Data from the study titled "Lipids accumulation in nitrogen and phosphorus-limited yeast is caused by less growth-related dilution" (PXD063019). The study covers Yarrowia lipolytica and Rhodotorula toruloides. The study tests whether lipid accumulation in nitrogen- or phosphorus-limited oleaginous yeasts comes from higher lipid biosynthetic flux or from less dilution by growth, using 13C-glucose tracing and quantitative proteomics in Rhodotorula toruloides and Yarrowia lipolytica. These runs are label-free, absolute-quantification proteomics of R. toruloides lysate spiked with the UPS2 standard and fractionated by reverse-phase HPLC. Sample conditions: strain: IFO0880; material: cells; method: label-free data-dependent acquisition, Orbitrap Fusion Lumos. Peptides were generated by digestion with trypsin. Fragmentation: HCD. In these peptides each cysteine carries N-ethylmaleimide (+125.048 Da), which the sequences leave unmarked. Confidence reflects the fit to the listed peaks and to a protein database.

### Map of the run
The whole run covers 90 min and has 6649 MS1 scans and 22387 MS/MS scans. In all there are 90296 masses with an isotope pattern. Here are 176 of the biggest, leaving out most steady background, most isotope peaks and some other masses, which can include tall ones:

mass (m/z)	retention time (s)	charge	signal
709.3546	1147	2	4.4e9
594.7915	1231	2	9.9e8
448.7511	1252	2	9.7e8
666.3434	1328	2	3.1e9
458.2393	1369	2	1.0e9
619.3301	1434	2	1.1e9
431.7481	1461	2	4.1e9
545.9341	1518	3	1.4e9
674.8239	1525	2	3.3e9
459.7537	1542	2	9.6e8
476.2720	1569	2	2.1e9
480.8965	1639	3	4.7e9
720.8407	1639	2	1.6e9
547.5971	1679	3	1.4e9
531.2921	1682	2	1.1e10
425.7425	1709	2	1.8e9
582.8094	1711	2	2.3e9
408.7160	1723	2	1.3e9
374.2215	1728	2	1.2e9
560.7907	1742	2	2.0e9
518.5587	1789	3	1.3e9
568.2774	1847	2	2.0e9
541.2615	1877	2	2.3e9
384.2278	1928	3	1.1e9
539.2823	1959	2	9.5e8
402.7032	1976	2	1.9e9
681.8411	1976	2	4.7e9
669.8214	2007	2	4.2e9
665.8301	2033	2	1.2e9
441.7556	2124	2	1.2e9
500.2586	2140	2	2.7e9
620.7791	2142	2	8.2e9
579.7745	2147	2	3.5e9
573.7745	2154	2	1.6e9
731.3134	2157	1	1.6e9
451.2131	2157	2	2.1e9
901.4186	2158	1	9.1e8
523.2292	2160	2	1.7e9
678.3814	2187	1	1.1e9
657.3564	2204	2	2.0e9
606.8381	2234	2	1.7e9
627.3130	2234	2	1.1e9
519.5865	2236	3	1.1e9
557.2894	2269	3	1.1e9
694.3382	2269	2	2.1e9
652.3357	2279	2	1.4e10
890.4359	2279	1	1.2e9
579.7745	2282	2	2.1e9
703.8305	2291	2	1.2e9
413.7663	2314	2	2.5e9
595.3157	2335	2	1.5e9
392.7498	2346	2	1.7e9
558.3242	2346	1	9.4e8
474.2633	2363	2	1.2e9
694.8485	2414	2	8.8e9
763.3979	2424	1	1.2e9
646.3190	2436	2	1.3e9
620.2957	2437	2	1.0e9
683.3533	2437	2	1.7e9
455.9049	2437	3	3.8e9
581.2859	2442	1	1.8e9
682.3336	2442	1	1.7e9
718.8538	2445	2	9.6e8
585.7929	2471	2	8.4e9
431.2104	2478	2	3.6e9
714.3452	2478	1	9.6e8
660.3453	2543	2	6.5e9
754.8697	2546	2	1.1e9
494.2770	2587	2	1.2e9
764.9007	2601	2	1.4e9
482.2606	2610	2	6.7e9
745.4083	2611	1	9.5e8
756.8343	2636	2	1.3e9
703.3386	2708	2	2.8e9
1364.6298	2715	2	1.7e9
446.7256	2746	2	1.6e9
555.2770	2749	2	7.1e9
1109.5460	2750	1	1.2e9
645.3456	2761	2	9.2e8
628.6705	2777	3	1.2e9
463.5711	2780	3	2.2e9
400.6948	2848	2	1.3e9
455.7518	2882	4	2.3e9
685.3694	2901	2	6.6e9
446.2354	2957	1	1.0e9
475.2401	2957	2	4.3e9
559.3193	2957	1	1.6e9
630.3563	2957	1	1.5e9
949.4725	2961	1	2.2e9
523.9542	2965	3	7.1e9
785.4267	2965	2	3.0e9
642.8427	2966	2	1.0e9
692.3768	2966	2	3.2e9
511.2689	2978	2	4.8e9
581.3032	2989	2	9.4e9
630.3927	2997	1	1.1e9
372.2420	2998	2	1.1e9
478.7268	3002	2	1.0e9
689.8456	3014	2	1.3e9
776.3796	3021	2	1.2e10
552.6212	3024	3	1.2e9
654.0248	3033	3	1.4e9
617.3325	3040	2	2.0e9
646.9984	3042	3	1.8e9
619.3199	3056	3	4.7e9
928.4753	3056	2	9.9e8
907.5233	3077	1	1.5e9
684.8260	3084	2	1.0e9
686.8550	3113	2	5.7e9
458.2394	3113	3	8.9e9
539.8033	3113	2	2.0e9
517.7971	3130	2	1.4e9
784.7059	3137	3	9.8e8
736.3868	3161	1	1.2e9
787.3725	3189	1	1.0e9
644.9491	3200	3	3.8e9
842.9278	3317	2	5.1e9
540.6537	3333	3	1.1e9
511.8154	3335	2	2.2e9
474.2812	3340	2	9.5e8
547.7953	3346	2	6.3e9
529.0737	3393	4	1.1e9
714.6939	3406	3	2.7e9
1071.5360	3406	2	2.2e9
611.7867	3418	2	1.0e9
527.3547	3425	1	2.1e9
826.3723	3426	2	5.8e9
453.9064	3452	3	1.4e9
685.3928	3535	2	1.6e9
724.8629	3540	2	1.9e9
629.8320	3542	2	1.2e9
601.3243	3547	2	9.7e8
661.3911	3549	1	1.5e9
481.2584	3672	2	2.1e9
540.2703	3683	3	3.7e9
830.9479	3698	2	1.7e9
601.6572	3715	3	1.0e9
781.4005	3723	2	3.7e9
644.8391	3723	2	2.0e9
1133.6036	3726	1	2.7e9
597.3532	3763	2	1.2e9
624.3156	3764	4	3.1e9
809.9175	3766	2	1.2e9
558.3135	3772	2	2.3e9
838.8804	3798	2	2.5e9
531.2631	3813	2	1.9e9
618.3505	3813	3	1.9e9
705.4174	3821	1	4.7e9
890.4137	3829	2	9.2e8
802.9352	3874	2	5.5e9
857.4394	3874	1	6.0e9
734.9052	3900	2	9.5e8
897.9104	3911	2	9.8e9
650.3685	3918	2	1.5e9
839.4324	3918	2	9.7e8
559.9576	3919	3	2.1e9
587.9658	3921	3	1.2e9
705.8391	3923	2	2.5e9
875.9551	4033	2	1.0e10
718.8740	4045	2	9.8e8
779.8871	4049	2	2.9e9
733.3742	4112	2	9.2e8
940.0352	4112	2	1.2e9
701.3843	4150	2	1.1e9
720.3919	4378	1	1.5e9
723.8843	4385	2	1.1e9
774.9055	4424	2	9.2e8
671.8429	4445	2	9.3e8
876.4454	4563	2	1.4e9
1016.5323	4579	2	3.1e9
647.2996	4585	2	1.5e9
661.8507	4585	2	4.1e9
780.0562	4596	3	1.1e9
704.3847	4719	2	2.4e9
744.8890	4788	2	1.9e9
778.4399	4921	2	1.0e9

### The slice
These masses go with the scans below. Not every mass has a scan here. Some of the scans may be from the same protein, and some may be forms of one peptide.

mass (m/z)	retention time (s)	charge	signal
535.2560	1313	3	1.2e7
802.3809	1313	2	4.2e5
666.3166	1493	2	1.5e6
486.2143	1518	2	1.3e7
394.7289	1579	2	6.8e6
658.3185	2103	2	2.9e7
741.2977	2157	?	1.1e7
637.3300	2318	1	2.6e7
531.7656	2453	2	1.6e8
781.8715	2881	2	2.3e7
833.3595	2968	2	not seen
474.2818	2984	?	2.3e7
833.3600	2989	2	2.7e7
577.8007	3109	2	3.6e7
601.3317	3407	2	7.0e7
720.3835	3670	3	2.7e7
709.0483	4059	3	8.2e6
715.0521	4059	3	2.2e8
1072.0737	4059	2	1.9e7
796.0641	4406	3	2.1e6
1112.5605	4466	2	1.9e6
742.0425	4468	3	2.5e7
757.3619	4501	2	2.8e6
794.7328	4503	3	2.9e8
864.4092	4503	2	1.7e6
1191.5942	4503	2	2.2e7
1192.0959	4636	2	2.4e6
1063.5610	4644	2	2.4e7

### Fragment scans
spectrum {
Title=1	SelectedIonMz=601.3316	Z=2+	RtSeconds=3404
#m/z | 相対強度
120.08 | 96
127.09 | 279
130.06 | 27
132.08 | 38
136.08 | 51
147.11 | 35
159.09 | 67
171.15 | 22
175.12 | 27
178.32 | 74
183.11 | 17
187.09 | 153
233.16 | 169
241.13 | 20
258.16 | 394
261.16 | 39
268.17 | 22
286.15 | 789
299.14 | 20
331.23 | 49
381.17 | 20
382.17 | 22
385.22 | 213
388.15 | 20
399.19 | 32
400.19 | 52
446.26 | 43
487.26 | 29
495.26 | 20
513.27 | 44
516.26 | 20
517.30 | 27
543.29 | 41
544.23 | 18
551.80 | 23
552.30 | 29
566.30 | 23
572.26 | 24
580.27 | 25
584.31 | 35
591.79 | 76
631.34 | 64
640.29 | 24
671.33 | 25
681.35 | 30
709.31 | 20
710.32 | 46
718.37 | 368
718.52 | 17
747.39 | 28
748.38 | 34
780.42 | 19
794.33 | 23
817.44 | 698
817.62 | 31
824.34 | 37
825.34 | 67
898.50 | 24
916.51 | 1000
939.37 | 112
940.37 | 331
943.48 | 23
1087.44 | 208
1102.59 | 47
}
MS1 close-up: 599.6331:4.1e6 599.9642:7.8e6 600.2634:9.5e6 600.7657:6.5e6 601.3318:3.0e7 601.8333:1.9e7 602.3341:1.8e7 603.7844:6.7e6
Matches:
1. VWVVSNADALK 99%
Assignments: 147.11: y1, 159.09: imm W, 258.16: a2, 286.15: b2, 331.23: y3, 385.22: b3, 446.26: y4, 517.30: y5, 543.29: y10-NH3^2, 551.80: y10^2, 552.30: y10^2 M+1, 631.34: y6, 718.37: y7, 817.44: y8, 898.50: y9-H2O, 916.51: y9, 1102.59: y10
Looks chimeric with: IFDDEEFER (2+), giving 175.12: y1, 261.16: b2, 580.27: y4, 709.31: y5, 824.34: y6, 939.37: y7

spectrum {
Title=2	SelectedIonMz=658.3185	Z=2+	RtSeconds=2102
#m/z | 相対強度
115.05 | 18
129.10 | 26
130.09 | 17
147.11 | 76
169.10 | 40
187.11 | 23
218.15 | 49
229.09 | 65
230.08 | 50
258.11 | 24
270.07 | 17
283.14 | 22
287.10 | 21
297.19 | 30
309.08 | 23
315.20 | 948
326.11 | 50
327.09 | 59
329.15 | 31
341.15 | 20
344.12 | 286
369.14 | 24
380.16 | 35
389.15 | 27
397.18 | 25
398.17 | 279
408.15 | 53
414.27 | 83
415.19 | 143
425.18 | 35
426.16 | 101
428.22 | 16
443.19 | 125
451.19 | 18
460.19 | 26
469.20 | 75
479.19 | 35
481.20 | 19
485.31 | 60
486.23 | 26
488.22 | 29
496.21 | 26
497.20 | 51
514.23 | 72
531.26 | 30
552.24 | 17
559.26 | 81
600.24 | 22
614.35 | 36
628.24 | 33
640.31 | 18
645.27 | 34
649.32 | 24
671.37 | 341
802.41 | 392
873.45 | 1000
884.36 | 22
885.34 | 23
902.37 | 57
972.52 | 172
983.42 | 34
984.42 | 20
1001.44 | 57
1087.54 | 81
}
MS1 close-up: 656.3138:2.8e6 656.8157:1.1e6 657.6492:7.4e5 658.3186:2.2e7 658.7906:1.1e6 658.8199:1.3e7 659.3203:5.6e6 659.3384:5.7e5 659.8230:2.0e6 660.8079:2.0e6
Matches:
1. GGNDVAMGEAVPAK 99%
Assignments: 115.05: b2, 129.10: y1-H2O, 130.09: y1-NH3, 147.11: y1, 169.10: internal PA, 218.15: y2, 229.09: b3, 230.08: internal ND, 258.11: internal GEA, 287.10: internal GND, 297.19: y3-H2O, 315.20: y3, 326.11: b4-H2O, 327.09: b4-NH3, 329.15: internal NDV, 344.12: b4, 389.15: internal AMGE, 414.27: y4, 415.19: a5, 425.18: b5-H2O, 426.16: b5-NH3, 443.19: b5, 485.31: y5, 486.23: a6, 496.21: b6-H2O, 497.20: b6-NH3, 514.23: b6, 614.35: y6, 628.24: b7-NH3, 645.27: b7, 649.32: prec-H2O^2, 671.37: y7, 802.41: y8, 873.45: y9, 884.36: b10-H2O, 885.34: b10-NH3, 902.37: b10, 972.52: y10, 983.42: b11-H2O, 984.42: b11-NH3, 1001.44: b11, 1087.54: y11

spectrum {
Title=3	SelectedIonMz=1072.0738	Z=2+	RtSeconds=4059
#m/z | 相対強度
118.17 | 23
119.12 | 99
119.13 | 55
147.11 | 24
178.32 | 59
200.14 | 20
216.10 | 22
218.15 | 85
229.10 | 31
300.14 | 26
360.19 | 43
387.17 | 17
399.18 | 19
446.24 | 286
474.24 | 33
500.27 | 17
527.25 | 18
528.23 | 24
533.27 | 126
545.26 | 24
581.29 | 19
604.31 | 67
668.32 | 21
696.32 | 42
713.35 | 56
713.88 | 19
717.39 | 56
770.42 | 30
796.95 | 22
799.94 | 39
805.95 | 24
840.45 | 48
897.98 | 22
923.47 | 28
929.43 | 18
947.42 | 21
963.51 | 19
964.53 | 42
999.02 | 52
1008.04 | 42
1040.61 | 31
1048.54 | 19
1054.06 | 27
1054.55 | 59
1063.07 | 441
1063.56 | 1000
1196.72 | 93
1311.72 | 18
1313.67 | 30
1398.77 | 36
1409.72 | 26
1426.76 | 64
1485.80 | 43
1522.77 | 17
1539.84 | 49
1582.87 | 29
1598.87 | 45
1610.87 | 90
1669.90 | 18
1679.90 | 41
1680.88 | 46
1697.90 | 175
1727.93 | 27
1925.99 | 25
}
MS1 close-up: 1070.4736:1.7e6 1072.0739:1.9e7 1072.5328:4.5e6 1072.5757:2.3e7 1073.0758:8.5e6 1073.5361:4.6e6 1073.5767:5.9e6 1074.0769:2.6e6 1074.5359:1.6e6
Matches:
1. QSSLELSSDRPIILASPMAK 99%
Assignments: 147.11: y1, 200.14: y2-H2O, 216.10: b2, 218.15: y2, 229.10: internal PM, 300.14: internal PMA, 387.17: internal ASPM, 399.18: b4-NH3, 446.24: y4, 527.25: b5-H2O, 528.23: b5-NH3, 533.27: y5, 545.26: b5, 604.31: y6, 713.88: b13^2, 717.39: y7, 770.42: b14^2, 796.95: b15-H2O^2, 799.94: y15^2, 805.95: b15^2, 840.45: b16-H2O^2, 897.98: b17^2, 929.43: b9-H2O, 947.42: b9, 963.51: b18^2, 964.53: y18^2, 999.02: b19^2, 1008.04: y19^2, 1040.61: y10, 1063.07: prec-H2O^2, 1063.56: prec-NH3^2, 1196.72: y11, 1311.72: y12, 1313.67: b12, 1398.77: y13, 1409.72: b13-NH3, 1426.76: b13, 1485.80: y14, 1539.84: b14, 1582.87: a15, 1598.87: y15, 1610.87: b15, 1669.90: a16, 1679.90: b16-H2O, 1680.88: b16-NH3, 1697.90: b16, 1727.93: y16, 1925.99: b18

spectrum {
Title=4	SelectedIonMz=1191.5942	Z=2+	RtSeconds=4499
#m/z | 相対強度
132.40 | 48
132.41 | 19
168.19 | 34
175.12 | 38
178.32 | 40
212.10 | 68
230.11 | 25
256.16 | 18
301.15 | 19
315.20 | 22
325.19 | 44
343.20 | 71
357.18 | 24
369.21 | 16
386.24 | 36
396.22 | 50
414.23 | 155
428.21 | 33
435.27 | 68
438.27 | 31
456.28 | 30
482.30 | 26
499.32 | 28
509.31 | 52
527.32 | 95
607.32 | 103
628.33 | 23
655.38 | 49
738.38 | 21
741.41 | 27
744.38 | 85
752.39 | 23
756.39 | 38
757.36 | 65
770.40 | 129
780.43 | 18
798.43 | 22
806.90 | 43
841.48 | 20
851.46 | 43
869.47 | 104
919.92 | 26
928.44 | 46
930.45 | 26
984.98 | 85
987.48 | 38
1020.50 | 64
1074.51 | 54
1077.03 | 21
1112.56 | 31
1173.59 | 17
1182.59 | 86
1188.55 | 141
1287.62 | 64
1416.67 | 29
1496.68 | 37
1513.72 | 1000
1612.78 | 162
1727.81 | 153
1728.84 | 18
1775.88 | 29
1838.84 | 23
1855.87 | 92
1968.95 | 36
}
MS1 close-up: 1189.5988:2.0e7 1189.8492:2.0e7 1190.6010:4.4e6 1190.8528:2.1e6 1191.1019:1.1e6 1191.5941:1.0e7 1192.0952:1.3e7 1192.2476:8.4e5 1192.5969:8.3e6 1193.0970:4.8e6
Matches:
1. ASALALQDVPEVNSGWHGDFIR 99%
Assignments: 175.12: y1, 212.10: b3-H2O, 230.11: b3, 256.16: internal ALA, 301.15: internal VNS, 315.20: a4, 325.19: b4-H2O, 343.20: b4, 357.18: internal LQD, 386.24: a5, 396.22: b5-H2O, 414.23: b5, 428.21: internal ALQD, 435.27: y3, 499.32: a6, 509.31: b6-H2O, 527.32: b6, 607.32: y5, 655.38: b7, 744.38: y6, 752.39: b8-H2O, 757.36: y13^2, 770.40: b8, 806.90: y14^2, 841.48: a9, 851.46: b9-H2O, 869.47: b9, 919.92: y16-NH3^2, 928.44: y16^2, 930.45: y7, 984.98: y17^2, 987.48: y8, 1020.50: y18^2, 1074.51: y9, 1077.03: y19^2, 1112.56: y20^2, 1182.59: prec-H2O^2, 1188.55: y10, 1287.62: y11, 1416.67: y12, 1496.68: y13-NH3, 1513.72: y13, 1612.78: y14, 1727.81: y15, 1775.88: b17, 1838.84: y16-NH3, 1855.87: y16, 1968.95: y17

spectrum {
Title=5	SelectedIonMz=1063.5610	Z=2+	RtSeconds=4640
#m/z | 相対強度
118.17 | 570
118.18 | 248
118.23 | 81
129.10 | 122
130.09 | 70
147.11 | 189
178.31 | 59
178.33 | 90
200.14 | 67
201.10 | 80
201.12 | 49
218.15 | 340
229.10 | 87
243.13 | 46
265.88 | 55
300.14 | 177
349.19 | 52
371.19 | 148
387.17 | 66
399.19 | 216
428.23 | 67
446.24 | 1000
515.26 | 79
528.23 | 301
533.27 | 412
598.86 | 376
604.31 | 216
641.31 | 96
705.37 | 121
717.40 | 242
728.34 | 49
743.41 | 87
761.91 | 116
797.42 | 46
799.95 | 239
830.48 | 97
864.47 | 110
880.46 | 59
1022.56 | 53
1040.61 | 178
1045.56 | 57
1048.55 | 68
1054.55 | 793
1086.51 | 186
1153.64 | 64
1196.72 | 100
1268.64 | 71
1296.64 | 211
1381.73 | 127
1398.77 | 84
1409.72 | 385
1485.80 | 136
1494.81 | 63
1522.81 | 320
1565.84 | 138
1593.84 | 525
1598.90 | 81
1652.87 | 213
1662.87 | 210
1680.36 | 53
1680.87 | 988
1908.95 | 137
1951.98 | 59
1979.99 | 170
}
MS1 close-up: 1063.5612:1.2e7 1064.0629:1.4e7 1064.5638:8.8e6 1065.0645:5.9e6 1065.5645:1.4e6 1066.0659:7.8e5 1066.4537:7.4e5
Compared with scan 3, this peptide measures about 17.03 Da lighter. The peaks in common include that scan's y6, y7, y10, y11, y13, y14, y15 and y15^2. Shifted by that mass, divided by the ion's charge: that scan's b5 to 528.23, b12 to 1296.64, b13 to 1409.72, b13^2 to 705.37, b14 to 1522.81.
Matches:
1. [Gln->pyro-Glu]-QSSLELSSDRPIILASPMAK 99%
Assignments: 129.10: y1-H2O, 130.09: y1-NH3, 147.11: y1, 200.14: y2-H2O, 201.10: internal PM-CO, 201.12: y2-NH3, 218.15: y2, 229.10: internal PM, 243.13: internal LE, 300.14: internal PMA, 349.19: y3, 371.19: a4, 387.17: internal ASPM, 399.19: b4, 428.23: y4-H2O, 446.24: y4, 515.26: y5-H2O, 528.23: b5, 533.27: y5, 598.86: y11^2, 604.31: y6, 641.31: b6, 705.37: b13^2, 717.40: y7, 728.34: b7, 743.41: y14^2, 761.91: b14^2, 797.42: b15^2, 799.95: y15^2, 830.48: y8, 864.47: y16^2, 880.46: b17-H2O^2, 1040.61: y10, 1054.55: prec-H2O^2, 1086.51: b10, 1196.72: y11, 1268.64: a12, 1296.64: b12, 1381.73: y13-NH3, 1398.77: y13, 1409.72: b13, 1485.80: y14, 1494.81: a14, 1522.81: b14, 1565.84: a15, 1593.84: b15, 1598.90: y15, 1652.87: a16, 1662.87: b16-H2O, 1680.87: b16, 1908.95: b18, 1979.99: b19

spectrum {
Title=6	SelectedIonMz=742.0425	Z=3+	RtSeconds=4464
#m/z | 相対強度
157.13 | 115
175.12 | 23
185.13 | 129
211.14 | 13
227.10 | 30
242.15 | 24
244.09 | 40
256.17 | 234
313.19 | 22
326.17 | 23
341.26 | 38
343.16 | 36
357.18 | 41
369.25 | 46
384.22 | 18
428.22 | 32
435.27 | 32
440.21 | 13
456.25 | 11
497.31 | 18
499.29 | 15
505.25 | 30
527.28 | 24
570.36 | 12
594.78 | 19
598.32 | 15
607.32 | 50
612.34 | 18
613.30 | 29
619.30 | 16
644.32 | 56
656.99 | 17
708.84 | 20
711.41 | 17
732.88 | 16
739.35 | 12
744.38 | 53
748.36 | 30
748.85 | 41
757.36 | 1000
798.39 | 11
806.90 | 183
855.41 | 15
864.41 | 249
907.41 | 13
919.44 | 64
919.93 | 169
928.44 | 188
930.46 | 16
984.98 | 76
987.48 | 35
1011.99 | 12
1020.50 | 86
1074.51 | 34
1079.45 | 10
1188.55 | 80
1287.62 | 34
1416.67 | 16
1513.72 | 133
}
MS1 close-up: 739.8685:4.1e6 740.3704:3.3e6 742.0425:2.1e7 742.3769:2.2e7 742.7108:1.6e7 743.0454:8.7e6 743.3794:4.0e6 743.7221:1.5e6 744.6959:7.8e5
Compared with scan 4, this peptide measures about 158.07 Da lighter. The peaks in common include scan 4's y11, y12, y13, y13^2, y14^2, y16^2, y17^2 and y18^2. Moved by the same mass: that scan's b4 to 185.13 (b2 here), b5 to 256.17 (b3 here), b6 to 369.25 (b4 here), b7 to 497.31 (b5 here), b8 to 612.34 (b6 here).
Matches:
1. ALALQDVPEVNSGWHGDFIR 99%
Assignments: 157.13: a2, 175.12: y1, 185.13: b2, 227.10: internal PE, 242.15: internal LQ, 244.09: internal QD, 256.17: b3, 313.19: internal ALQ, 326.17: internal VPE, 341.26: a4, 343.16: internal QDV, 357.18: internal LQD, 369.25: b4, 428.22: internal ALQD, 435.27: y3, 440.21: internal QDVP, 456.25: internal LQDV, 497.31: b5, 594.78: y10^2, 607.32: y5, 612.34: b6, 644.32: y11^2, 656.99: y17^3, 708.84: y12^2, 711.41: b7, 744.38: y6, 748.36: y13-H2O^2, 748.85: y13-NH3^2, 757.36: y13^2, 798.39: y14-NH3^2, 806.90: y14^2, 855.41: y15-H2O^2, 864.41: y15^2, 919.44: y16-H2O^2, 919.93: y16-NH3^2, 928.44: y16^2, 930.46: y7, 984.98: y17^2, 987.48: y8, 1011.99: y18-NH3^2, 1020.50: y18^2, 1074.51: y9, 1188.55: y10, 1287.62: y11, 1416.67: y12, 1513.72: y13

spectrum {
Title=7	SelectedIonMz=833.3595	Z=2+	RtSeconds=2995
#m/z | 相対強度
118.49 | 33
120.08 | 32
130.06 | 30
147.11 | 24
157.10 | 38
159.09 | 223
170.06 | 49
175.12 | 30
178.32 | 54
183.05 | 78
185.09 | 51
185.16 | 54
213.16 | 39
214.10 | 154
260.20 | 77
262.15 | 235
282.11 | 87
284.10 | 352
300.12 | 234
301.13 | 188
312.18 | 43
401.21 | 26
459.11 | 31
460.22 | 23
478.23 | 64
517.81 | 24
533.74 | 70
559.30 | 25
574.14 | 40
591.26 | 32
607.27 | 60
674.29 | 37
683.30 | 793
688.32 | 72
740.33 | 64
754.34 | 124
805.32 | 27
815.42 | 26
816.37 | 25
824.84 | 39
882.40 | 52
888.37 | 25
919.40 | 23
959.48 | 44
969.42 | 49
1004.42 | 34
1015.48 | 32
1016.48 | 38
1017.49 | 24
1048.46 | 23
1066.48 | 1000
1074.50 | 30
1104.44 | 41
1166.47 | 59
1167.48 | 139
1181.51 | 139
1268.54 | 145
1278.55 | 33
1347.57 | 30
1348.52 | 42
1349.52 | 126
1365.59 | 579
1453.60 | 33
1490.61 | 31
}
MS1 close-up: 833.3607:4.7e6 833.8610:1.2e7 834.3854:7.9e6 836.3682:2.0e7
Matches:
1. WNPSDPSQFETDSR 99%
Assignments: 120.08: imm F, 157.10: internal PS-CO, 159.09: imm W, 175.12: y1, 185.09: internal PS, 262.15: y2, 282.11: internal PSD-H2O, 284.10: b2-NH3, 300.12: internal PSD, 301.13: b2, 460.22: y4-H2O, 478.23: y4, 533.74: y9^2, 591.26: y10^2, 607.27: y5, 674.29: y12-H2O^2, 683.30: y12^2, 740.33: y13^2, 754.34: y6, 824.84: prec-NH3^2, 882.40: y7, 969.42: y8, 1048.46: y9-H2O, 1066.48: y9, 1181.51: y10, 1268.54: y11, 1347.57: y12-H2O, 1365.59: y12

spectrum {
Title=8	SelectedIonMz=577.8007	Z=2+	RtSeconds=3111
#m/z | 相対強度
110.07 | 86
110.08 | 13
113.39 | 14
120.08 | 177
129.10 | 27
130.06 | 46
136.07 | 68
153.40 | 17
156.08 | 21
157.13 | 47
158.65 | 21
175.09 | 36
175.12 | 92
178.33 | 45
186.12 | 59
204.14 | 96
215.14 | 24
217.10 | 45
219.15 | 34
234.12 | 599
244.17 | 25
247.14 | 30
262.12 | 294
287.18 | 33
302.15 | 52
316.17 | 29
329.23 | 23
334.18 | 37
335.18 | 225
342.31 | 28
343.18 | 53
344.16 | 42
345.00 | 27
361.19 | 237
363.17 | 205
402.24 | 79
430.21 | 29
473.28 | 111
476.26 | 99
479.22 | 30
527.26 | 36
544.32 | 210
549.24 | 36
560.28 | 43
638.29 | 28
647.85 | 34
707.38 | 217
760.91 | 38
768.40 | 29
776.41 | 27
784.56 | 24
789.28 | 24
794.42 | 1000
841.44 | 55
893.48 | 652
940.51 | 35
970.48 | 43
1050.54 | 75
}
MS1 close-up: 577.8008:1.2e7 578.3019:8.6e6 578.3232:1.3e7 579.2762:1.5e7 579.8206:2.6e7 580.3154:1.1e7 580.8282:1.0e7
Matches: no peptide assigned

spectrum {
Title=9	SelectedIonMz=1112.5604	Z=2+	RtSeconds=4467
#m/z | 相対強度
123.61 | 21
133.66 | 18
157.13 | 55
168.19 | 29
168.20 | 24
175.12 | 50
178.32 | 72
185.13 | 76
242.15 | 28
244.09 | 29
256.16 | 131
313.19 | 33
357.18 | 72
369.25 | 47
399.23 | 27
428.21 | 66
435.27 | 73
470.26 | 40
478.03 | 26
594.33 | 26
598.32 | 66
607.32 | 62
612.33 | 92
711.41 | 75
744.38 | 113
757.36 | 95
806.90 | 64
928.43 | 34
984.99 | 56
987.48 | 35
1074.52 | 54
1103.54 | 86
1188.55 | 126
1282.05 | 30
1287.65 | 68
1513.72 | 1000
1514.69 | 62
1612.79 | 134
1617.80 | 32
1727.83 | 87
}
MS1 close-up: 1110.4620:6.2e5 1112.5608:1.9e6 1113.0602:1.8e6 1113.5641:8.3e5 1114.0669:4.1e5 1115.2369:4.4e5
The same neutral mass as scan 6, in a different charge state and at about the same time. Shared peaks include scan 6's y9, y10, y11, y13, y13^2, y14^2, y16^2 and y17^2.
Matches:
1. ALALQDVPEVNSGWHGDFIR 99%
Assignments: 157.13: a2, 175.12: y1, 185.13: b2, 242.15: internal LQ, 244.09: internal QD, 256.16: b3, 313.19: internal ALQ, 357.18: internal LQD, 369.25: b4, 428.21: internal ALQD, 435.27: y3, 594.33: b6-H2O, 607.32: y5, 612.33: b6, 711.41: b7, 744.38: y6, 757.36: y13^2, 806.90: y14^2, 928.43: y16^2, 984.99: y17^2, 987.48: y8, 1074.52: y9, 1103.54: prec-H2O^2, 1188.55: y10, 1287.65: y11, 1513.72: y13, 1612.79: y14, 1617.80: b15, 1727.83: y15

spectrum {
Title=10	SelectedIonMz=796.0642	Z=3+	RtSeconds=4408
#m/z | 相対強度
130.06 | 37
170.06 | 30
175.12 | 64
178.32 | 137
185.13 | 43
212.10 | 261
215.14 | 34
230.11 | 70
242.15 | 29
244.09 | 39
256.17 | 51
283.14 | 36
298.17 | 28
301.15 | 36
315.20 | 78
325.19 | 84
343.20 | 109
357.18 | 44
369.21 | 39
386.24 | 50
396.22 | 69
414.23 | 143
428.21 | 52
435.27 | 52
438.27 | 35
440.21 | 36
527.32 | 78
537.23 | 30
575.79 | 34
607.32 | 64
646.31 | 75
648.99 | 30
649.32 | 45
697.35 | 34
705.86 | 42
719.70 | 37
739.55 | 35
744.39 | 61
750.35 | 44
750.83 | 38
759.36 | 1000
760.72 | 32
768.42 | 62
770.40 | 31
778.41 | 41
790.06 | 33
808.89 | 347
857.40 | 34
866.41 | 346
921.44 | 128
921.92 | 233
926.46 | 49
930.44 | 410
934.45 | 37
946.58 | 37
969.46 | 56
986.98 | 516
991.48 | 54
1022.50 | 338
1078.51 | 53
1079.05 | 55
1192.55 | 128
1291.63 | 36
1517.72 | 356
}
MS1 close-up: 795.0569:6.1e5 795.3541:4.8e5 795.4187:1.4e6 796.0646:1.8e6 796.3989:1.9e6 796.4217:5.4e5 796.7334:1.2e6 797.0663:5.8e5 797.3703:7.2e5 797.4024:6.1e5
Compared with scan 4, this peptide measures about 4.00 Da heavier. The peaks in common include scan 4's b4, b5, b6, b8, y1, y3, y5 and y6. Shifted by that mass: that scan's y7 to 934.45, y8 to 991.48, y9 to 1078.51, y10 to 1192.55, y11 to 1291.63.
Matches:
1. ASALALQDVPEVNSGW[Trp->Kynurenin]HGDFIR 90%
Assignments: 175.12: y1, 185.13: internal AL, 212.10: b3-H2O, 230.11: b3, 242.15: internal LQ, 244.09: internal QD, 256.17: internal ALA, 283.14: internal VNS-H2O, 301.15: internal VNS, 315.20: a4, 325.19: b4-H2O, 343.20: b4, 357.18: internal LQD, 386.24: a5, 396.22: b5-H2O, 414.23: b5, 428.21: internal ALQD, 435.27: y3, 440.21: internal QDVP, 527.32: b6, 607.32: y5, 646.31: y11^2, 719.70: y19^3, 744.39: y6, 750.35: y13-H2O^2, 759.36: y13^2, 770.40: b8, 790.06: prec-H2O^3, 808.89: y14^2, 857.40: y15-H2O^2, 866.41: y15^2, 921.44: y16-H2O^2, 921.92: y16-NH3^2, 930.44: y16^2, 934.45: y7, 986.98: y17^2, 991.48: y8, 1022.50: y18^2, 1078.51: y9, 1079.05: y19^2, 1192.55: y10, 1291.63: y11, 1517.72: y13

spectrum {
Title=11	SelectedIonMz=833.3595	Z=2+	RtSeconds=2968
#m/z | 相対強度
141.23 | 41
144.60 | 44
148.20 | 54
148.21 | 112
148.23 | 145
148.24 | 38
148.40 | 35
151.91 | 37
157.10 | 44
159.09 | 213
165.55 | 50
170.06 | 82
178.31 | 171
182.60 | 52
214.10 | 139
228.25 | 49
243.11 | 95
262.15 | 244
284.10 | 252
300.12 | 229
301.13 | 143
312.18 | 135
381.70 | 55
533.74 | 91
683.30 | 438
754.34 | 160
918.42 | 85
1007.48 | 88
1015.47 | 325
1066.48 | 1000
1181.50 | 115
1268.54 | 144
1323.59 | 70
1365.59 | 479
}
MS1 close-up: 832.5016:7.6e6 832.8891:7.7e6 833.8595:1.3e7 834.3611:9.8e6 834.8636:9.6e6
Same precursor as scan 7 and at about the same time. Shared peaks include that scan's y2, y6, y9, y9^2, y10, y11, y12 and y12^2.
Matches:
1. WNPSDPSQFETDSR 90%
Assignments: 159.09: imm W, 262.15: y2, 284.10: b2-NH3, 300.12: internal PSD, 301.13: b2, 533.74: y9^2, 683.30: y12^2, 754.34: y6, 1066.48: y9, 1181.50: y10, 1268.54: y11, 1365.59: y12

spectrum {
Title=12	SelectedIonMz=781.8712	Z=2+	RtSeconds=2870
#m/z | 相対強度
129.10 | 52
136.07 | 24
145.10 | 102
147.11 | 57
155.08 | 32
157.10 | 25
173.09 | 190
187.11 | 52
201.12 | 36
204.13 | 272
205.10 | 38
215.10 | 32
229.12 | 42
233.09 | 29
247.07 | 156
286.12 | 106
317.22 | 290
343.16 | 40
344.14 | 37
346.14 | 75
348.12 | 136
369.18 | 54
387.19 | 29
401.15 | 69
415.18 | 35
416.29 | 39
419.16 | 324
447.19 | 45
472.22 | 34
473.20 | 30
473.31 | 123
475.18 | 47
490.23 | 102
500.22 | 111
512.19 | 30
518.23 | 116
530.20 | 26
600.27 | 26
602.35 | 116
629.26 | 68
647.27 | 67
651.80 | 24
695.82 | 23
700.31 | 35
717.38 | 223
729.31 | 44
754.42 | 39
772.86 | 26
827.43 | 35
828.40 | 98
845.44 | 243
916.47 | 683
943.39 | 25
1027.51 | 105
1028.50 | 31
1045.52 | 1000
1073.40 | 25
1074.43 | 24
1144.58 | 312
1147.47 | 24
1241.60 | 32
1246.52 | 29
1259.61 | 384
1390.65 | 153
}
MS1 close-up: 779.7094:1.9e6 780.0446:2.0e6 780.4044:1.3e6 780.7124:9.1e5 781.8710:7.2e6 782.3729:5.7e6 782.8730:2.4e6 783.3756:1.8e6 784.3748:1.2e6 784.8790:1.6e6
Matches:
1. ATMDVEAQDEGVLGK 99%
Assignments: 129.10: y1-H2O, 145.10: a2, 147.11: y1, 155.08: b2-H2O, 157.10: internal GV, 173.09: b2, 187.11: y2-NH3, 201.12: internal VE-CO, 204.13: y2, 205.10: internal TM-CO, 215.10: internal DV, 229.12: internal VE, 233.09: internal TM, 247.07: internal MD, 286.12: b3-H2O, 317.22: y3, 344.14: internal DVE, 346.14: internal MDV, 348.12: internal TMD, 415.18: internal DVEA, 416.29: y4, 419.16: b4, 447.19: internal TMDV, 473.31: y5, 475.18: internal MDVE, 490.23: a5, 500.22: b5-H2O, 518.23: b5, 602.35: y6, 629.26: b6-H2O, 647.27: b6, 695.82: y13^2, 717.38: y7, 772.86: prec-H2O^2, 827.43: y8-H2O, 828.40: y8-NH3, 845.44: y8, 916.47: y9, 1027.51: y10-H2O, 1028.50: y10-NH3, 1045.52: y10, 1073.40: b10-NH3, 1144.58: y11, 1241.60: y12-H2O, 1246.52: b12, 1259.61: y12, 1390.65: y13

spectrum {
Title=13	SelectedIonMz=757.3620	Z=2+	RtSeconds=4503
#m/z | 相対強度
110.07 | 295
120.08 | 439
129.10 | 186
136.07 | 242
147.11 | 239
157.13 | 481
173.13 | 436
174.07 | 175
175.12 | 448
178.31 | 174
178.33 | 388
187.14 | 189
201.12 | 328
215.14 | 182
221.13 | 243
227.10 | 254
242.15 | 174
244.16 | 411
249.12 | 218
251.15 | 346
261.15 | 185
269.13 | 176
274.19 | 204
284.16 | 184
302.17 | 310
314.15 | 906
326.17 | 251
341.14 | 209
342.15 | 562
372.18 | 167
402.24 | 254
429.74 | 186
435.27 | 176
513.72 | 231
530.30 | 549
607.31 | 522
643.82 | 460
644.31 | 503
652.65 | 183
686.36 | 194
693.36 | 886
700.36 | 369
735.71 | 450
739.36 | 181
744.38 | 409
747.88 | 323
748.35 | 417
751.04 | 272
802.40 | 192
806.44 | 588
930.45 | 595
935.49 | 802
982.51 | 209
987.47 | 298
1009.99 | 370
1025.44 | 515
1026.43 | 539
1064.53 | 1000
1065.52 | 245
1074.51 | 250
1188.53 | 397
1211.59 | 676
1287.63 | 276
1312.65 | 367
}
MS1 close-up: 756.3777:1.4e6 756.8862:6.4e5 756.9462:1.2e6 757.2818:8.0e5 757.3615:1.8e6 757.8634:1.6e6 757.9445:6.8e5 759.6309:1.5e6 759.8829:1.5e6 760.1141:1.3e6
Relative to scan 6, this peptide measures about 710.40 Da lighter. Recurring here: that scan's y5, y6, y7, y8, y9, y10, y11 and y11^2.
Matches:
1. PEVNSGWHGDFIR 99%
Assignments: 110.07: imm H, 120.08: imm F, 175.12: y1, 227.10: b2, 326.17: b3, 435.27: y3, 607.31: y5, 644.31: y11^2, 744.38: y6, 748.35: prec-H2O^2, 930.45: y7, 987.47: y8, 1074.51: y9, 1188.53: y10, 1287.63: y11

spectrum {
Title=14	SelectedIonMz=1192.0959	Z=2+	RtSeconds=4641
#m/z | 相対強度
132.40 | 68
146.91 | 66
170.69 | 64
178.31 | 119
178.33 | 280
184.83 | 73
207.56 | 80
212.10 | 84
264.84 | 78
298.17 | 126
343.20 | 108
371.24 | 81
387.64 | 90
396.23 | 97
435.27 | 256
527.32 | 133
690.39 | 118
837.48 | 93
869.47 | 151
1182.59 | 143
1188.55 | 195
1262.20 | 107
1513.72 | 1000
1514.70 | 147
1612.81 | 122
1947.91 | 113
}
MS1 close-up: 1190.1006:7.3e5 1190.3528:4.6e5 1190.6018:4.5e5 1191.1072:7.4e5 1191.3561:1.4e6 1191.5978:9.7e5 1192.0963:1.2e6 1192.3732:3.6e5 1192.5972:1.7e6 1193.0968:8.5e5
Matches:
1. ASALALQDVPEVNSGWHGDFIR picked at isotope +1 90%
Assignments: 212.10: b3-H2O, 343.20: b4, 396.23: b5-H2O, 435.27: y3, 527.32: b6, 869.47: b9, 1182.59: prec-H2O^2, 1188.55: y10, 1513.72: y13, 1612.81: y14, 1947.91: b19

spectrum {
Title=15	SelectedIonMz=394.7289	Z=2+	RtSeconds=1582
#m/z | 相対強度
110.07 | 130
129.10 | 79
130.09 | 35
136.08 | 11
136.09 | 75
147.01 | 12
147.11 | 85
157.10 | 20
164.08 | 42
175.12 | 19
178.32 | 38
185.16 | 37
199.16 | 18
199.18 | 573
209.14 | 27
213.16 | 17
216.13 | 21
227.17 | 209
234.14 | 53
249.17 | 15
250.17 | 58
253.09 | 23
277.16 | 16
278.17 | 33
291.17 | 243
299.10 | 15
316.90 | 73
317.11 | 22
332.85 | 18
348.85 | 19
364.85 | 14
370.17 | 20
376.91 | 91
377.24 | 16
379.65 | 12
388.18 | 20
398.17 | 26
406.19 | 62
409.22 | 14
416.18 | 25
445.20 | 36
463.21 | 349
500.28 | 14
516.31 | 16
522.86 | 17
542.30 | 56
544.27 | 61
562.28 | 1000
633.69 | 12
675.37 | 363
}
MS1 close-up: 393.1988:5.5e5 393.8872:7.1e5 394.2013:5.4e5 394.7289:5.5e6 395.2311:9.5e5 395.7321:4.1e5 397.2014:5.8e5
Matches:
1. ILVGDGSK 99%
Assignments: 129.10: y1-H2O, 130.09: y1-NH3, 147.11: y1, 157.10: internal VG, 185.16: internal LV-CO, 199.18: a2, 213.16: internal LV, 216.13: y2-H2O, 227.17: b2, 234.14: y2, 291.17: y3, 317.11: internal GDGS, 388.18: y4-H2O, 406.19: y4, 445.20: y5-H2O, 463.21: y5, 544.27: y6-H2O, 562.28: y6, 675.37: y7

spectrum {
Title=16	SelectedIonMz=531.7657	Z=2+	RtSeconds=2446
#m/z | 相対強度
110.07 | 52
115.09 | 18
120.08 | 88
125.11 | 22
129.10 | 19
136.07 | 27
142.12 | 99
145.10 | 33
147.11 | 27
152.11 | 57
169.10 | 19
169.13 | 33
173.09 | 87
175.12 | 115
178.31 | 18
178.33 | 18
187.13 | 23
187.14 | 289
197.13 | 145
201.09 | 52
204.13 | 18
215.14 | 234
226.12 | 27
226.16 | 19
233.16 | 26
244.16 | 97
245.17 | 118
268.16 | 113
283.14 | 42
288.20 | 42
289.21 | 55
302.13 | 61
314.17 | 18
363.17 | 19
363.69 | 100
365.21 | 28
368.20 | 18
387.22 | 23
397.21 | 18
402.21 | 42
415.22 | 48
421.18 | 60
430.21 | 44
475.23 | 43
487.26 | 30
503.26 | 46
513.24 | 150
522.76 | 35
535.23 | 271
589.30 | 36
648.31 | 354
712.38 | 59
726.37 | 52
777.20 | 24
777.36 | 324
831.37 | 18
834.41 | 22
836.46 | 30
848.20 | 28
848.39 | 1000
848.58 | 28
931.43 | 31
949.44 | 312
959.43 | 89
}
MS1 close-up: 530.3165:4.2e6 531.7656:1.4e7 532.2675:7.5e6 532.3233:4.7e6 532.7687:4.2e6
Matches:
1. LTAEINMDR 99%
Assignments: 145.10: internal TA-CO, 173.09: internal TA, 175.12: y1, 187.14: a2, 197.13: b2-H2O, 201.09: internal AE, 215.14: b2, 268.16: b3-H2O, 302.13: internal TAE, 314.17: internal AEI, 387.22: a4, 397.21: b4-H2O, 415.22: b4, 421.18: y3, 475.23: y8^2, 522.76: prec-H2O^2, 535.23: y4, 648.31: y5, 777.36: y6, 848.39: y7, 931.43: y8-H2O, 949.44: y8

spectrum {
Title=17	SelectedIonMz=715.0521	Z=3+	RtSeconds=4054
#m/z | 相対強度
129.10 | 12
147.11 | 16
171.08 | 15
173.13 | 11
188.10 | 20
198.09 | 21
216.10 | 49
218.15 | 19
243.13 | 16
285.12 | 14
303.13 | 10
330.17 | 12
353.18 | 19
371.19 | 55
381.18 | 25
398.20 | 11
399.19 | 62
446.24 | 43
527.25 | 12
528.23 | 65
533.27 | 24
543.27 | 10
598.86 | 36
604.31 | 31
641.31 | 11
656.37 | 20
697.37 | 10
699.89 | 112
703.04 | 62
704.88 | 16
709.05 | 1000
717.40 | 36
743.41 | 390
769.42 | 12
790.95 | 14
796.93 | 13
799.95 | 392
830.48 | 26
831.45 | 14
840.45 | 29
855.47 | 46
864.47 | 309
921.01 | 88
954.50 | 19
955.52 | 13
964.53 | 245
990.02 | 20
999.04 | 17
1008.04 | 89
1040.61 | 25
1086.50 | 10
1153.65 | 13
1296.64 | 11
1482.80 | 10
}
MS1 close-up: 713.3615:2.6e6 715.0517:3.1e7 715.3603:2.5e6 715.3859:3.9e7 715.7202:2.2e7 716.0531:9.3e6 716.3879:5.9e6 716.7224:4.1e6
Same neutral mass as scan 3, at another charge and at about the same time. The peaks in common include scan 3's y4, y5, y6, y7, y10, y15^2, y18^2 and y19^2.
Matches:
1. QSSLELSSDRPIILASPMAK 99%
Assignments: 129.10: y1-H2O, 147.11: y1, 188.10: a2, 198.09: b2-H2O, 216.10: b2, 218.15: y2, 243.13: internal LE, 285.12: b3-H2O, 303.13: b3, 330.17: internal SLE, 398.20: b4-H2O, 399.19: b4-NH3, 446.24: y4, 527.25: b5-H2O, 528.23: b5-NH3, 533.27: y5, 543.27: b10-H2O^2, 598.86: y11^2, 604.31: y6, 641.31: b6-NH3, 656.37: y12^2, 699.89: y13^2, 704.88: b13-H2O^2, 709.05: prec-H2O^3, 717.40: y7, 743.41: y14^2, 790.95: y15-H2O^2, 796.93: b15-H2O^2, 799.95: y15^2, 830.48: y8, 840.45: b16-H2O^2, 855.47: y16-H2O^2, 864.47: y16^2, 921.01: y17^2, 954.50: b18-H2O^2, 955.52: y18-H2O^2, 964.53: y18^2, 990.02: b19-H2O^2, 1008.04: y19^2, 1040.61: y10, 1086.50: b10-NH3, 1296.64: b12-NH3

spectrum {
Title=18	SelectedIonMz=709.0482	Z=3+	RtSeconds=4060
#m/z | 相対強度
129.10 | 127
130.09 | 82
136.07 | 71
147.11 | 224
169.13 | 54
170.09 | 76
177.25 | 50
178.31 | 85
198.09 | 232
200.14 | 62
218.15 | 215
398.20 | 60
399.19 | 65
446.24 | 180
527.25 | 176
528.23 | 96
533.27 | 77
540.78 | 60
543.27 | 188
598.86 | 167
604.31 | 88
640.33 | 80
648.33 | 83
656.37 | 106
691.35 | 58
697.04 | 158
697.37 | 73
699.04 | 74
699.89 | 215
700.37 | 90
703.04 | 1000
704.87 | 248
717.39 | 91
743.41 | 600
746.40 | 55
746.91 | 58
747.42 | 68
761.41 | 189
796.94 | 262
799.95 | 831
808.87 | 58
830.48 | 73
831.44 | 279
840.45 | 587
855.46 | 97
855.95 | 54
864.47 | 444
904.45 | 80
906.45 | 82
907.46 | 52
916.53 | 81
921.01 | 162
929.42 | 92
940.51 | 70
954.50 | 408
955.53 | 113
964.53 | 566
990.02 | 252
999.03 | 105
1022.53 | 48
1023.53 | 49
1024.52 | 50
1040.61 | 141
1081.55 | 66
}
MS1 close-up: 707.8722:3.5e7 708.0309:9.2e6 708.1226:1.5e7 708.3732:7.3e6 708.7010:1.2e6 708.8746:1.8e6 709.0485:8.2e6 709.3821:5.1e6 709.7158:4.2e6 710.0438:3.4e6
Relative to scan 3, this peptide measures about 18.01 Da lighter. Shared peaks include scan 3's y2, y4, y5, y6, y7, y10, y15^2 and y18^2. Moved by the same mass, divided by the ion's charge: scan 3's b2 to 198.09, b5 to 527.25, b9 to 929.42, b13^2 to 704.87, b14^2 to 761.41.
Matches:
1. QS[Dehydrated]SLELSSDRPIILASPMAK 60%
2. QSS[Dehydrated]LELSSDRPIILASPMAK 25%
3. QSSLE[Dehydrated]LSSDRPIILASPMAK 5%
Assignments under the best match: 129.10: y1-H2O, 130.09: y1-NH3, 147.11: y1, 170.09: a2, 198.09: b2, 200.14: y2-H2O, 218.15: y2, 398.20: b4, 399.19: internal S[Dehydrated]SLE, 446.24: y4, 527.25: b5, 533.27: y5, 543.27: b10^2, 598.86: y11^2, 604.31: y6, 640.33: b6, 648.33: b12^2, 656.37: y12^2, 699.89: y13^2, 700.37: y7-NH3, 703.04: prec-H2O^3, 704.87: b13^2, 717.39: y7, 743.41: y14^2, 761.41: b14^2, 796.94: b15^2, 799.95: y15^2, 830.48: y8, 831.44: b16-H2O^2, 840.45: b16^2, 855.46: y16-H2O^2, 855.95: y16-NH3^2, 864.47: y16^2, 921.01: y17^2, 929.42: b9, 954.50: b18^2, 955.53: y18-H2O^2, 964.53: y18^2, 990.02: b19^2, 999.03: y19^2, 1040.61: y10

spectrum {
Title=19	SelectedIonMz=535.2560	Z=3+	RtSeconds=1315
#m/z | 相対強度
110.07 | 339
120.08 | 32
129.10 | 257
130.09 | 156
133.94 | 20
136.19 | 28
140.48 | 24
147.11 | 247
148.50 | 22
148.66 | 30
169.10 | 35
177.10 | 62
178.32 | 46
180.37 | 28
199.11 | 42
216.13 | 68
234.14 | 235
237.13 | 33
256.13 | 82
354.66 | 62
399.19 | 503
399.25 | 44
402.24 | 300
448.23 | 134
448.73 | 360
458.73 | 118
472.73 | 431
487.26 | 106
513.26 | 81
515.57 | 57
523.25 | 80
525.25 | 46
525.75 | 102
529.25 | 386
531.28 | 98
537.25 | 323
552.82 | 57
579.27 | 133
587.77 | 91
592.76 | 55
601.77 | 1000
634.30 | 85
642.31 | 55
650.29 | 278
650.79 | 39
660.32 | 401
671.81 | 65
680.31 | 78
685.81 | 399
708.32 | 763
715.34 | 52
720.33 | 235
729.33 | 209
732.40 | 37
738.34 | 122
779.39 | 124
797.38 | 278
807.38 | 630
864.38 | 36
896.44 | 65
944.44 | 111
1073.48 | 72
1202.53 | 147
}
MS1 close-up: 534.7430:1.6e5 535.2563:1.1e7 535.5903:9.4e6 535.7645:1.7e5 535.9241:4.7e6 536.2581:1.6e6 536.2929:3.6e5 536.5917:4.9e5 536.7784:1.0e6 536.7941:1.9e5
Matches:
1. RYQMEVHEEPASK 99%
Assignments: 110.07: imm H, 129.10: y1-H2O, 130.09: y1-NH3, 147.11: y1, 169.10: internal PA, 216.13: y2-H2O, 234.14: y2, 237.13: internal VH, 256.13: internal PAS, 354.66: b5^2, 399.19: y7^2, 402.24: y4, 448.23: b3, 448.73: y8^2, 472.73: b7^2, 513.26: y5-H2O, 529.25: prec-H2O^3, 531.28: y5, 537.25: b8^2, 579.27: b4, 592.76: b9-H2O^2, 601.77: b9^2, 642.31: y6-H2O, 650.29: b10^2, 660.32: y6, 685.81: b11^2, 708.32: b5, 720.33: b12-H2O^2, 729.33: b12^2, 779.39: a6, 797.38: y7, 807.38: b6, 896.44: y8, 944.44: b7, 1073.48: b8, 1202.53: b9

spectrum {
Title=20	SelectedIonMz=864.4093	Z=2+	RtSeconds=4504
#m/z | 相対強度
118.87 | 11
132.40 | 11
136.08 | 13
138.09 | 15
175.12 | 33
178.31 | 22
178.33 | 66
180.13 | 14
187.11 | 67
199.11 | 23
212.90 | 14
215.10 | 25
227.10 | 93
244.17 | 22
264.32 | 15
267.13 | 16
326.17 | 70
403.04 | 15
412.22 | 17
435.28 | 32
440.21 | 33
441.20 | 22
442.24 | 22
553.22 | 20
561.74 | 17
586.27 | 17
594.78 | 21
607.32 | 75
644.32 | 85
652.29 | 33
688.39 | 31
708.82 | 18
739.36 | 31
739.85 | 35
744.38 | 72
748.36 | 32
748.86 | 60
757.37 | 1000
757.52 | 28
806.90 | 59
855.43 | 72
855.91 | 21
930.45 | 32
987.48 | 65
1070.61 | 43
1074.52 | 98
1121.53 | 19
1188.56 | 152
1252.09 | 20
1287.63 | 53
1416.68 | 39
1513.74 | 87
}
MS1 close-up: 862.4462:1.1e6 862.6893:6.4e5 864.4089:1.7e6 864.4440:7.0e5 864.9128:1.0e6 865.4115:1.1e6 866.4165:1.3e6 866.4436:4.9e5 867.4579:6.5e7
Compared with scan 13, the neutral mass is about 214.09 Da heavier. Recurring here: that scan's y1, y3, y5, y6, y8, y9, y11 and y11^2. Shifted by that mass: that scan's b2 to 441.20 (b4 here).
Matches:
1. DVPEVNSGWHGDFIR 99%
Assignments: 175.12: y1, 187.11: a2, 199.11: internal PE-CO, 215.10: b2, 227.10: internal PE, 326.17: internal VPE, 435.28: y3, 440.21: internal PEVN, 441.20: b4, 586.27: y10-NH3^2, 594.78: y10^2, 607.32: y5, 644.32: y11^2, 744.38: y6, 748.36: y13-H2O^2, 748.86: y13-NH3^2, 757.37: y13^2, 806.90: y14^2, 855.91: prec-NH3^2, 987.48: y8, 1074.52: y9, 1188.56: y10, 1287.63: y11, 1416.68: y12, 1513.74: y13

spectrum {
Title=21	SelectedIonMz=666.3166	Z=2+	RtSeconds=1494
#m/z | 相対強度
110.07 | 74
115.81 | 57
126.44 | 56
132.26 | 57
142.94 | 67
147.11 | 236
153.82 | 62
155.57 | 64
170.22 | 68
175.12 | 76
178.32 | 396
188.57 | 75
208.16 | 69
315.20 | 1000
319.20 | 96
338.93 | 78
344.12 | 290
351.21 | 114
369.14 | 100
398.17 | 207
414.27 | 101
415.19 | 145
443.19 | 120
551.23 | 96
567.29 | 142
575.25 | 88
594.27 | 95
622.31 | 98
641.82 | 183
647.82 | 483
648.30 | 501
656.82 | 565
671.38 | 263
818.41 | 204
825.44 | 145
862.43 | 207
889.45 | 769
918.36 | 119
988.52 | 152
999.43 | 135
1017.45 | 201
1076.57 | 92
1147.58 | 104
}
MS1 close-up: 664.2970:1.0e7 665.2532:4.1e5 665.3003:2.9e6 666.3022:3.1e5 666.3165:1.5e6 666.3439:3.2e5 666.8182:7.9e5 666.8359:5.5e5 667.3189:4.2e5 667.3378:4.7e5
Relative to scan 2, the neutral mass is about 16.00 Da heavier. Recurring here: that scan's b4, b5, y1, y3, y4 and y7. Shifted by that mass: scan 2's b10 to 918.36, b11 to 1017.45, y8 to 818.41, y9 to 889.45, y10 to 988.52.
Matches:
1. GGNDVAM[Oxidation]GEAVPAK 99%
Assignments: 147.11: y1, 315.20: y3, 344.12: b4, 414.27: y4, 415.19: a5, 443.19: b5, 671.38: y7, 818.41: y8, 825.44: y9-CH4SO, 889.45: y9, 918.36: b10, 988.52: y10, 999.43: b11-H2O, 1017.45: b11

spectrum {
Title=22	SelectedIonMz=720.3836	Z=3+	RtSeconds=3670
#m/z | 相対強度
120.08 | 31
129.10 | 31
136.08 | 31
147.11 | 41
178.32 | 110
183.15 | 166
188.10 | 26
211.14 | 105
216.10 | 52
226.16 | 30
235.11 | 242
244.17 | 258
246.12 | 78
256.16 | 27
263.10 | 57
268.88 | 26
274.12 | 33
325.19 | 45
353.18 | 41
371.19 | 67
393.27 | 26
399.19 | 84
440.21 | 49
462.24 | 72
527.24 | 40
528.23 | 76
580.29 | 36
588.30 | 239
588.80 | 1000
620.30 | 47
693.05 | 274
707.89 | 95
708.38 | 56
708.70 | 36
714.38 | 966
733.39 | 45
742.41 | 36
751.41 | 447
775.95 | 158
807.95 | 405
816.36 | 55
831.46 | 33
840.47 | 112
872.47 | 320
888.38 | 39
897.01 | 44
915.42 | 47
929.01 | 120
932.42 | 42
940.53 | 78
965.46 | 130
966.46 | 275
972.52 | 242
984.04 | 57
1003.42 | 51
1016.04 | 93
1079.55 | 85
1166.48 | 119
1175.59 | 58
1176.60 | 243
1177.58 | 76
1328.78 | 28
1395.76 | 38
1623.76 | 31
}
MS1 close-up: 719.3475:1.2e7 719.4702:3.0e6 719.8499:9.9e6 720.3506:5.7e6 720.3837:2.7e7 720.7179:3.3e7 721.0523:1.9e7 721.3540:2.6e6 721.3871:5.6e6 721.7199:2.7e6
Compared with scan 17, this peptide measures about 15.99 Da heavier. Shared peaks include scan 17's b2 and y1. Moved by the same mass, divided by the ion's charge: scan 17's y4 to 462.24, y6 to 620.30, y7 to 733.39, y13^2 to 707.89, y14^2 to 751.41.
Matches:
1. QSSLELSSDRPIILASPM[Oxidation]AK 99%
Assignments: 129.10: y1-H2O, 147.11: y1, 188.10: a2, 216.10: b2, 399.19: b4-NH3, 462.24: y4, 527.24: b5-H2O, 528.23: b5-NH3, 620.30: y6, 707.89: y13^2, 714.38: prec-H2O^3, 733.39: y7, 742.41: y14-H2O^2, 751.41: y14^2, 775.95: y15-CH4SO^2, 807.95: y15^2, 840.47: y16-CH4SO^2, 872.47: y16^2, 897.01: y17-CH4SO^2, 929.01: y17^2, 940.53: y18-CH4SO^2, 972.52: y18^2, 984.04: y19-CH4SO^2, 1016.04: y19^2

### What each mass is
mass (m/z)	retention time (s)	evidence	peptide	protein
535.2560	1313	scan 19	RYQMEVHEEPASK	arginyltransferase (A0A2T0AGG3)
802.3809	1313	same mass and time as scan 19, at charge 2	RYQMEVHEEPASK	arginyltransferase (A0A2T0AGG3)
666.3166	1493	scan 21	GGNDVAM[Oxidation]GEAVPAK	arginyltransferase (A0A2T0AGG3)
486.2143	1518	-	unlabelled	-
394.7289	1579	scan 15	ILVGDGSK	Acetyltransferase component of pyruvate dehydrogenase complex (A0A061B0V2)
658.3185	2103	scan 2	GGNDVAMGEAVPAK	arginyltransferase (A0A2T0AGG3)
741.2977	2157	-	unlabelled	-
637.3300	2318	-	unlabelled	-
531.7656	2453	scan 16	LTAEINMDR	Acetyltransferase component of pyruvate dehydrogenase complex (A0A061B0V2)
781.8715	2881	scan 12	ATMDVEAQDEGVLGK	Acetyltransferase component of pyruvate dehydrogenase complex (A0A061B0V2)
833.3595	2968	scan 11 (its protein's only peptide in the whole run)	WNPSDPSQFETDSR	glucan endo-1,3-beta-D-glucosidase (A0A0K3C707) (rests on one peptide)
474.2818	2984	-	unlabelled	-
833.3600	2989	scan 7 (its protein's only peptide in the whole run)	WNPSDPSQFETDSR	glucan endo-1,3-beta-D-glucosidase (A0A0K3C707) (rests on one peptide)
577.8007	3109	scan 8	unlabelled	-
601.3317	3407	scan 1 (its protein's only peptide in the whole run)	VWVVSNADALK	NAD(P)-binding domain-containing protein (A0A0K3CF23) (rests on one peptide)
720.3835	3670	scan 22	QSSLELSSDRPIILASPM[Oxidation]AK	Acetyltransferase component of pyruvate dehydrogenase complex (A0A061B0V2)
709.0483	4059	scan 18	QS[Dehydrated]SLELSSDRPIILASPMAK (site uncertain)	Acetyltransferase component of pyruvate dehydrogenase complex (A0A061B0V2)
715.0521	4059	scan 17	QSSLELSSDRPIILASPMAK	Acetyltransferase component of pyruvate dehydrogenase complex (A0A061B0V2)
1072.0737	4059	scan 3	QSSLELSSDRPIILASPMAK	Acetyltransferase component of pyruvate dehydrogenase complex (A0A061B0V2)
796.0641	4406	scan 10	ASALALQDVPEVNSGW[Trp->Kynurenin]HGDFIR	Acetyltransferase component of pyruvate dehydrogenase complex (A0A061B0V2)
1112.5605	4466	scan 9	ALALQDVPEVNSGWHGDFIR	Acetyltransferase component of pyruvate dehydrogenase complex (A0A061B0V2)
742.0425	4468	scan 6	ALALQDVPEVNSGWHGDFIR	Acetyltransferase component of pyruvate dehydrogenase complex (A0A061B0V2)
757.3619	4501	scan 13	PEVNSGWHGDFIR	Acetyltransferase component of pyruvate dehydrogenase complex (A0A061B0V2)
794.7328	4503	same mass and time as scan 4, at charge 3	ASALALQDVPEVNSGWHGDFIR	Acetyltransferase component of pyruvate dehydrogenase complex (A0A061B0V2)
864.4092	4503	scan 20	DVPEVNSGWHGDFIR	Acetyltransferase component of pyruvate dehydrogenase complex (A0A061B0V2)
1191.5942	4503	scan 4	ASALALQDVPEVNSGWHGDFIR	Acetyltransferase component of pyruvate dehydrogenase complex (A0A061B0V2)
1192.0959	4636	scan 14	ASALALQDVPEVNSGWHGDFIR picked at isotope +1	Acetyltransferase component of pyruvate dehydrogenase complex (A0A061B0V2)
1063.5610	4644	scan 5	[Gln->pyro-Glu]-QSSLELSSDRPIILASPMAK	Acetyltransferase component of pyruvate dehydrogenase complex (A0A061B0V2)

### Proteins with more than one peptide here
- Scans 2, 19 and 21: 2 peptides of arginyltransferase (AAT19DRAFT_12516, A0A2T0AGG3). These scans cover residues 156-169 and 229-241 of its 504 residues.
- Scans 3, 4, 5, 6, 9, 10, 12, 13, 14, 15, 16, 17, 18, 20 and 22: 8 peptides of Acetyltransferase component of pyruvate dehydrogenase complex (RHTO0S_08e01816g, A0A061B0V2). These scans cover residues 166-188, 260-279, 365-373 and 413-434 of its 578 residues.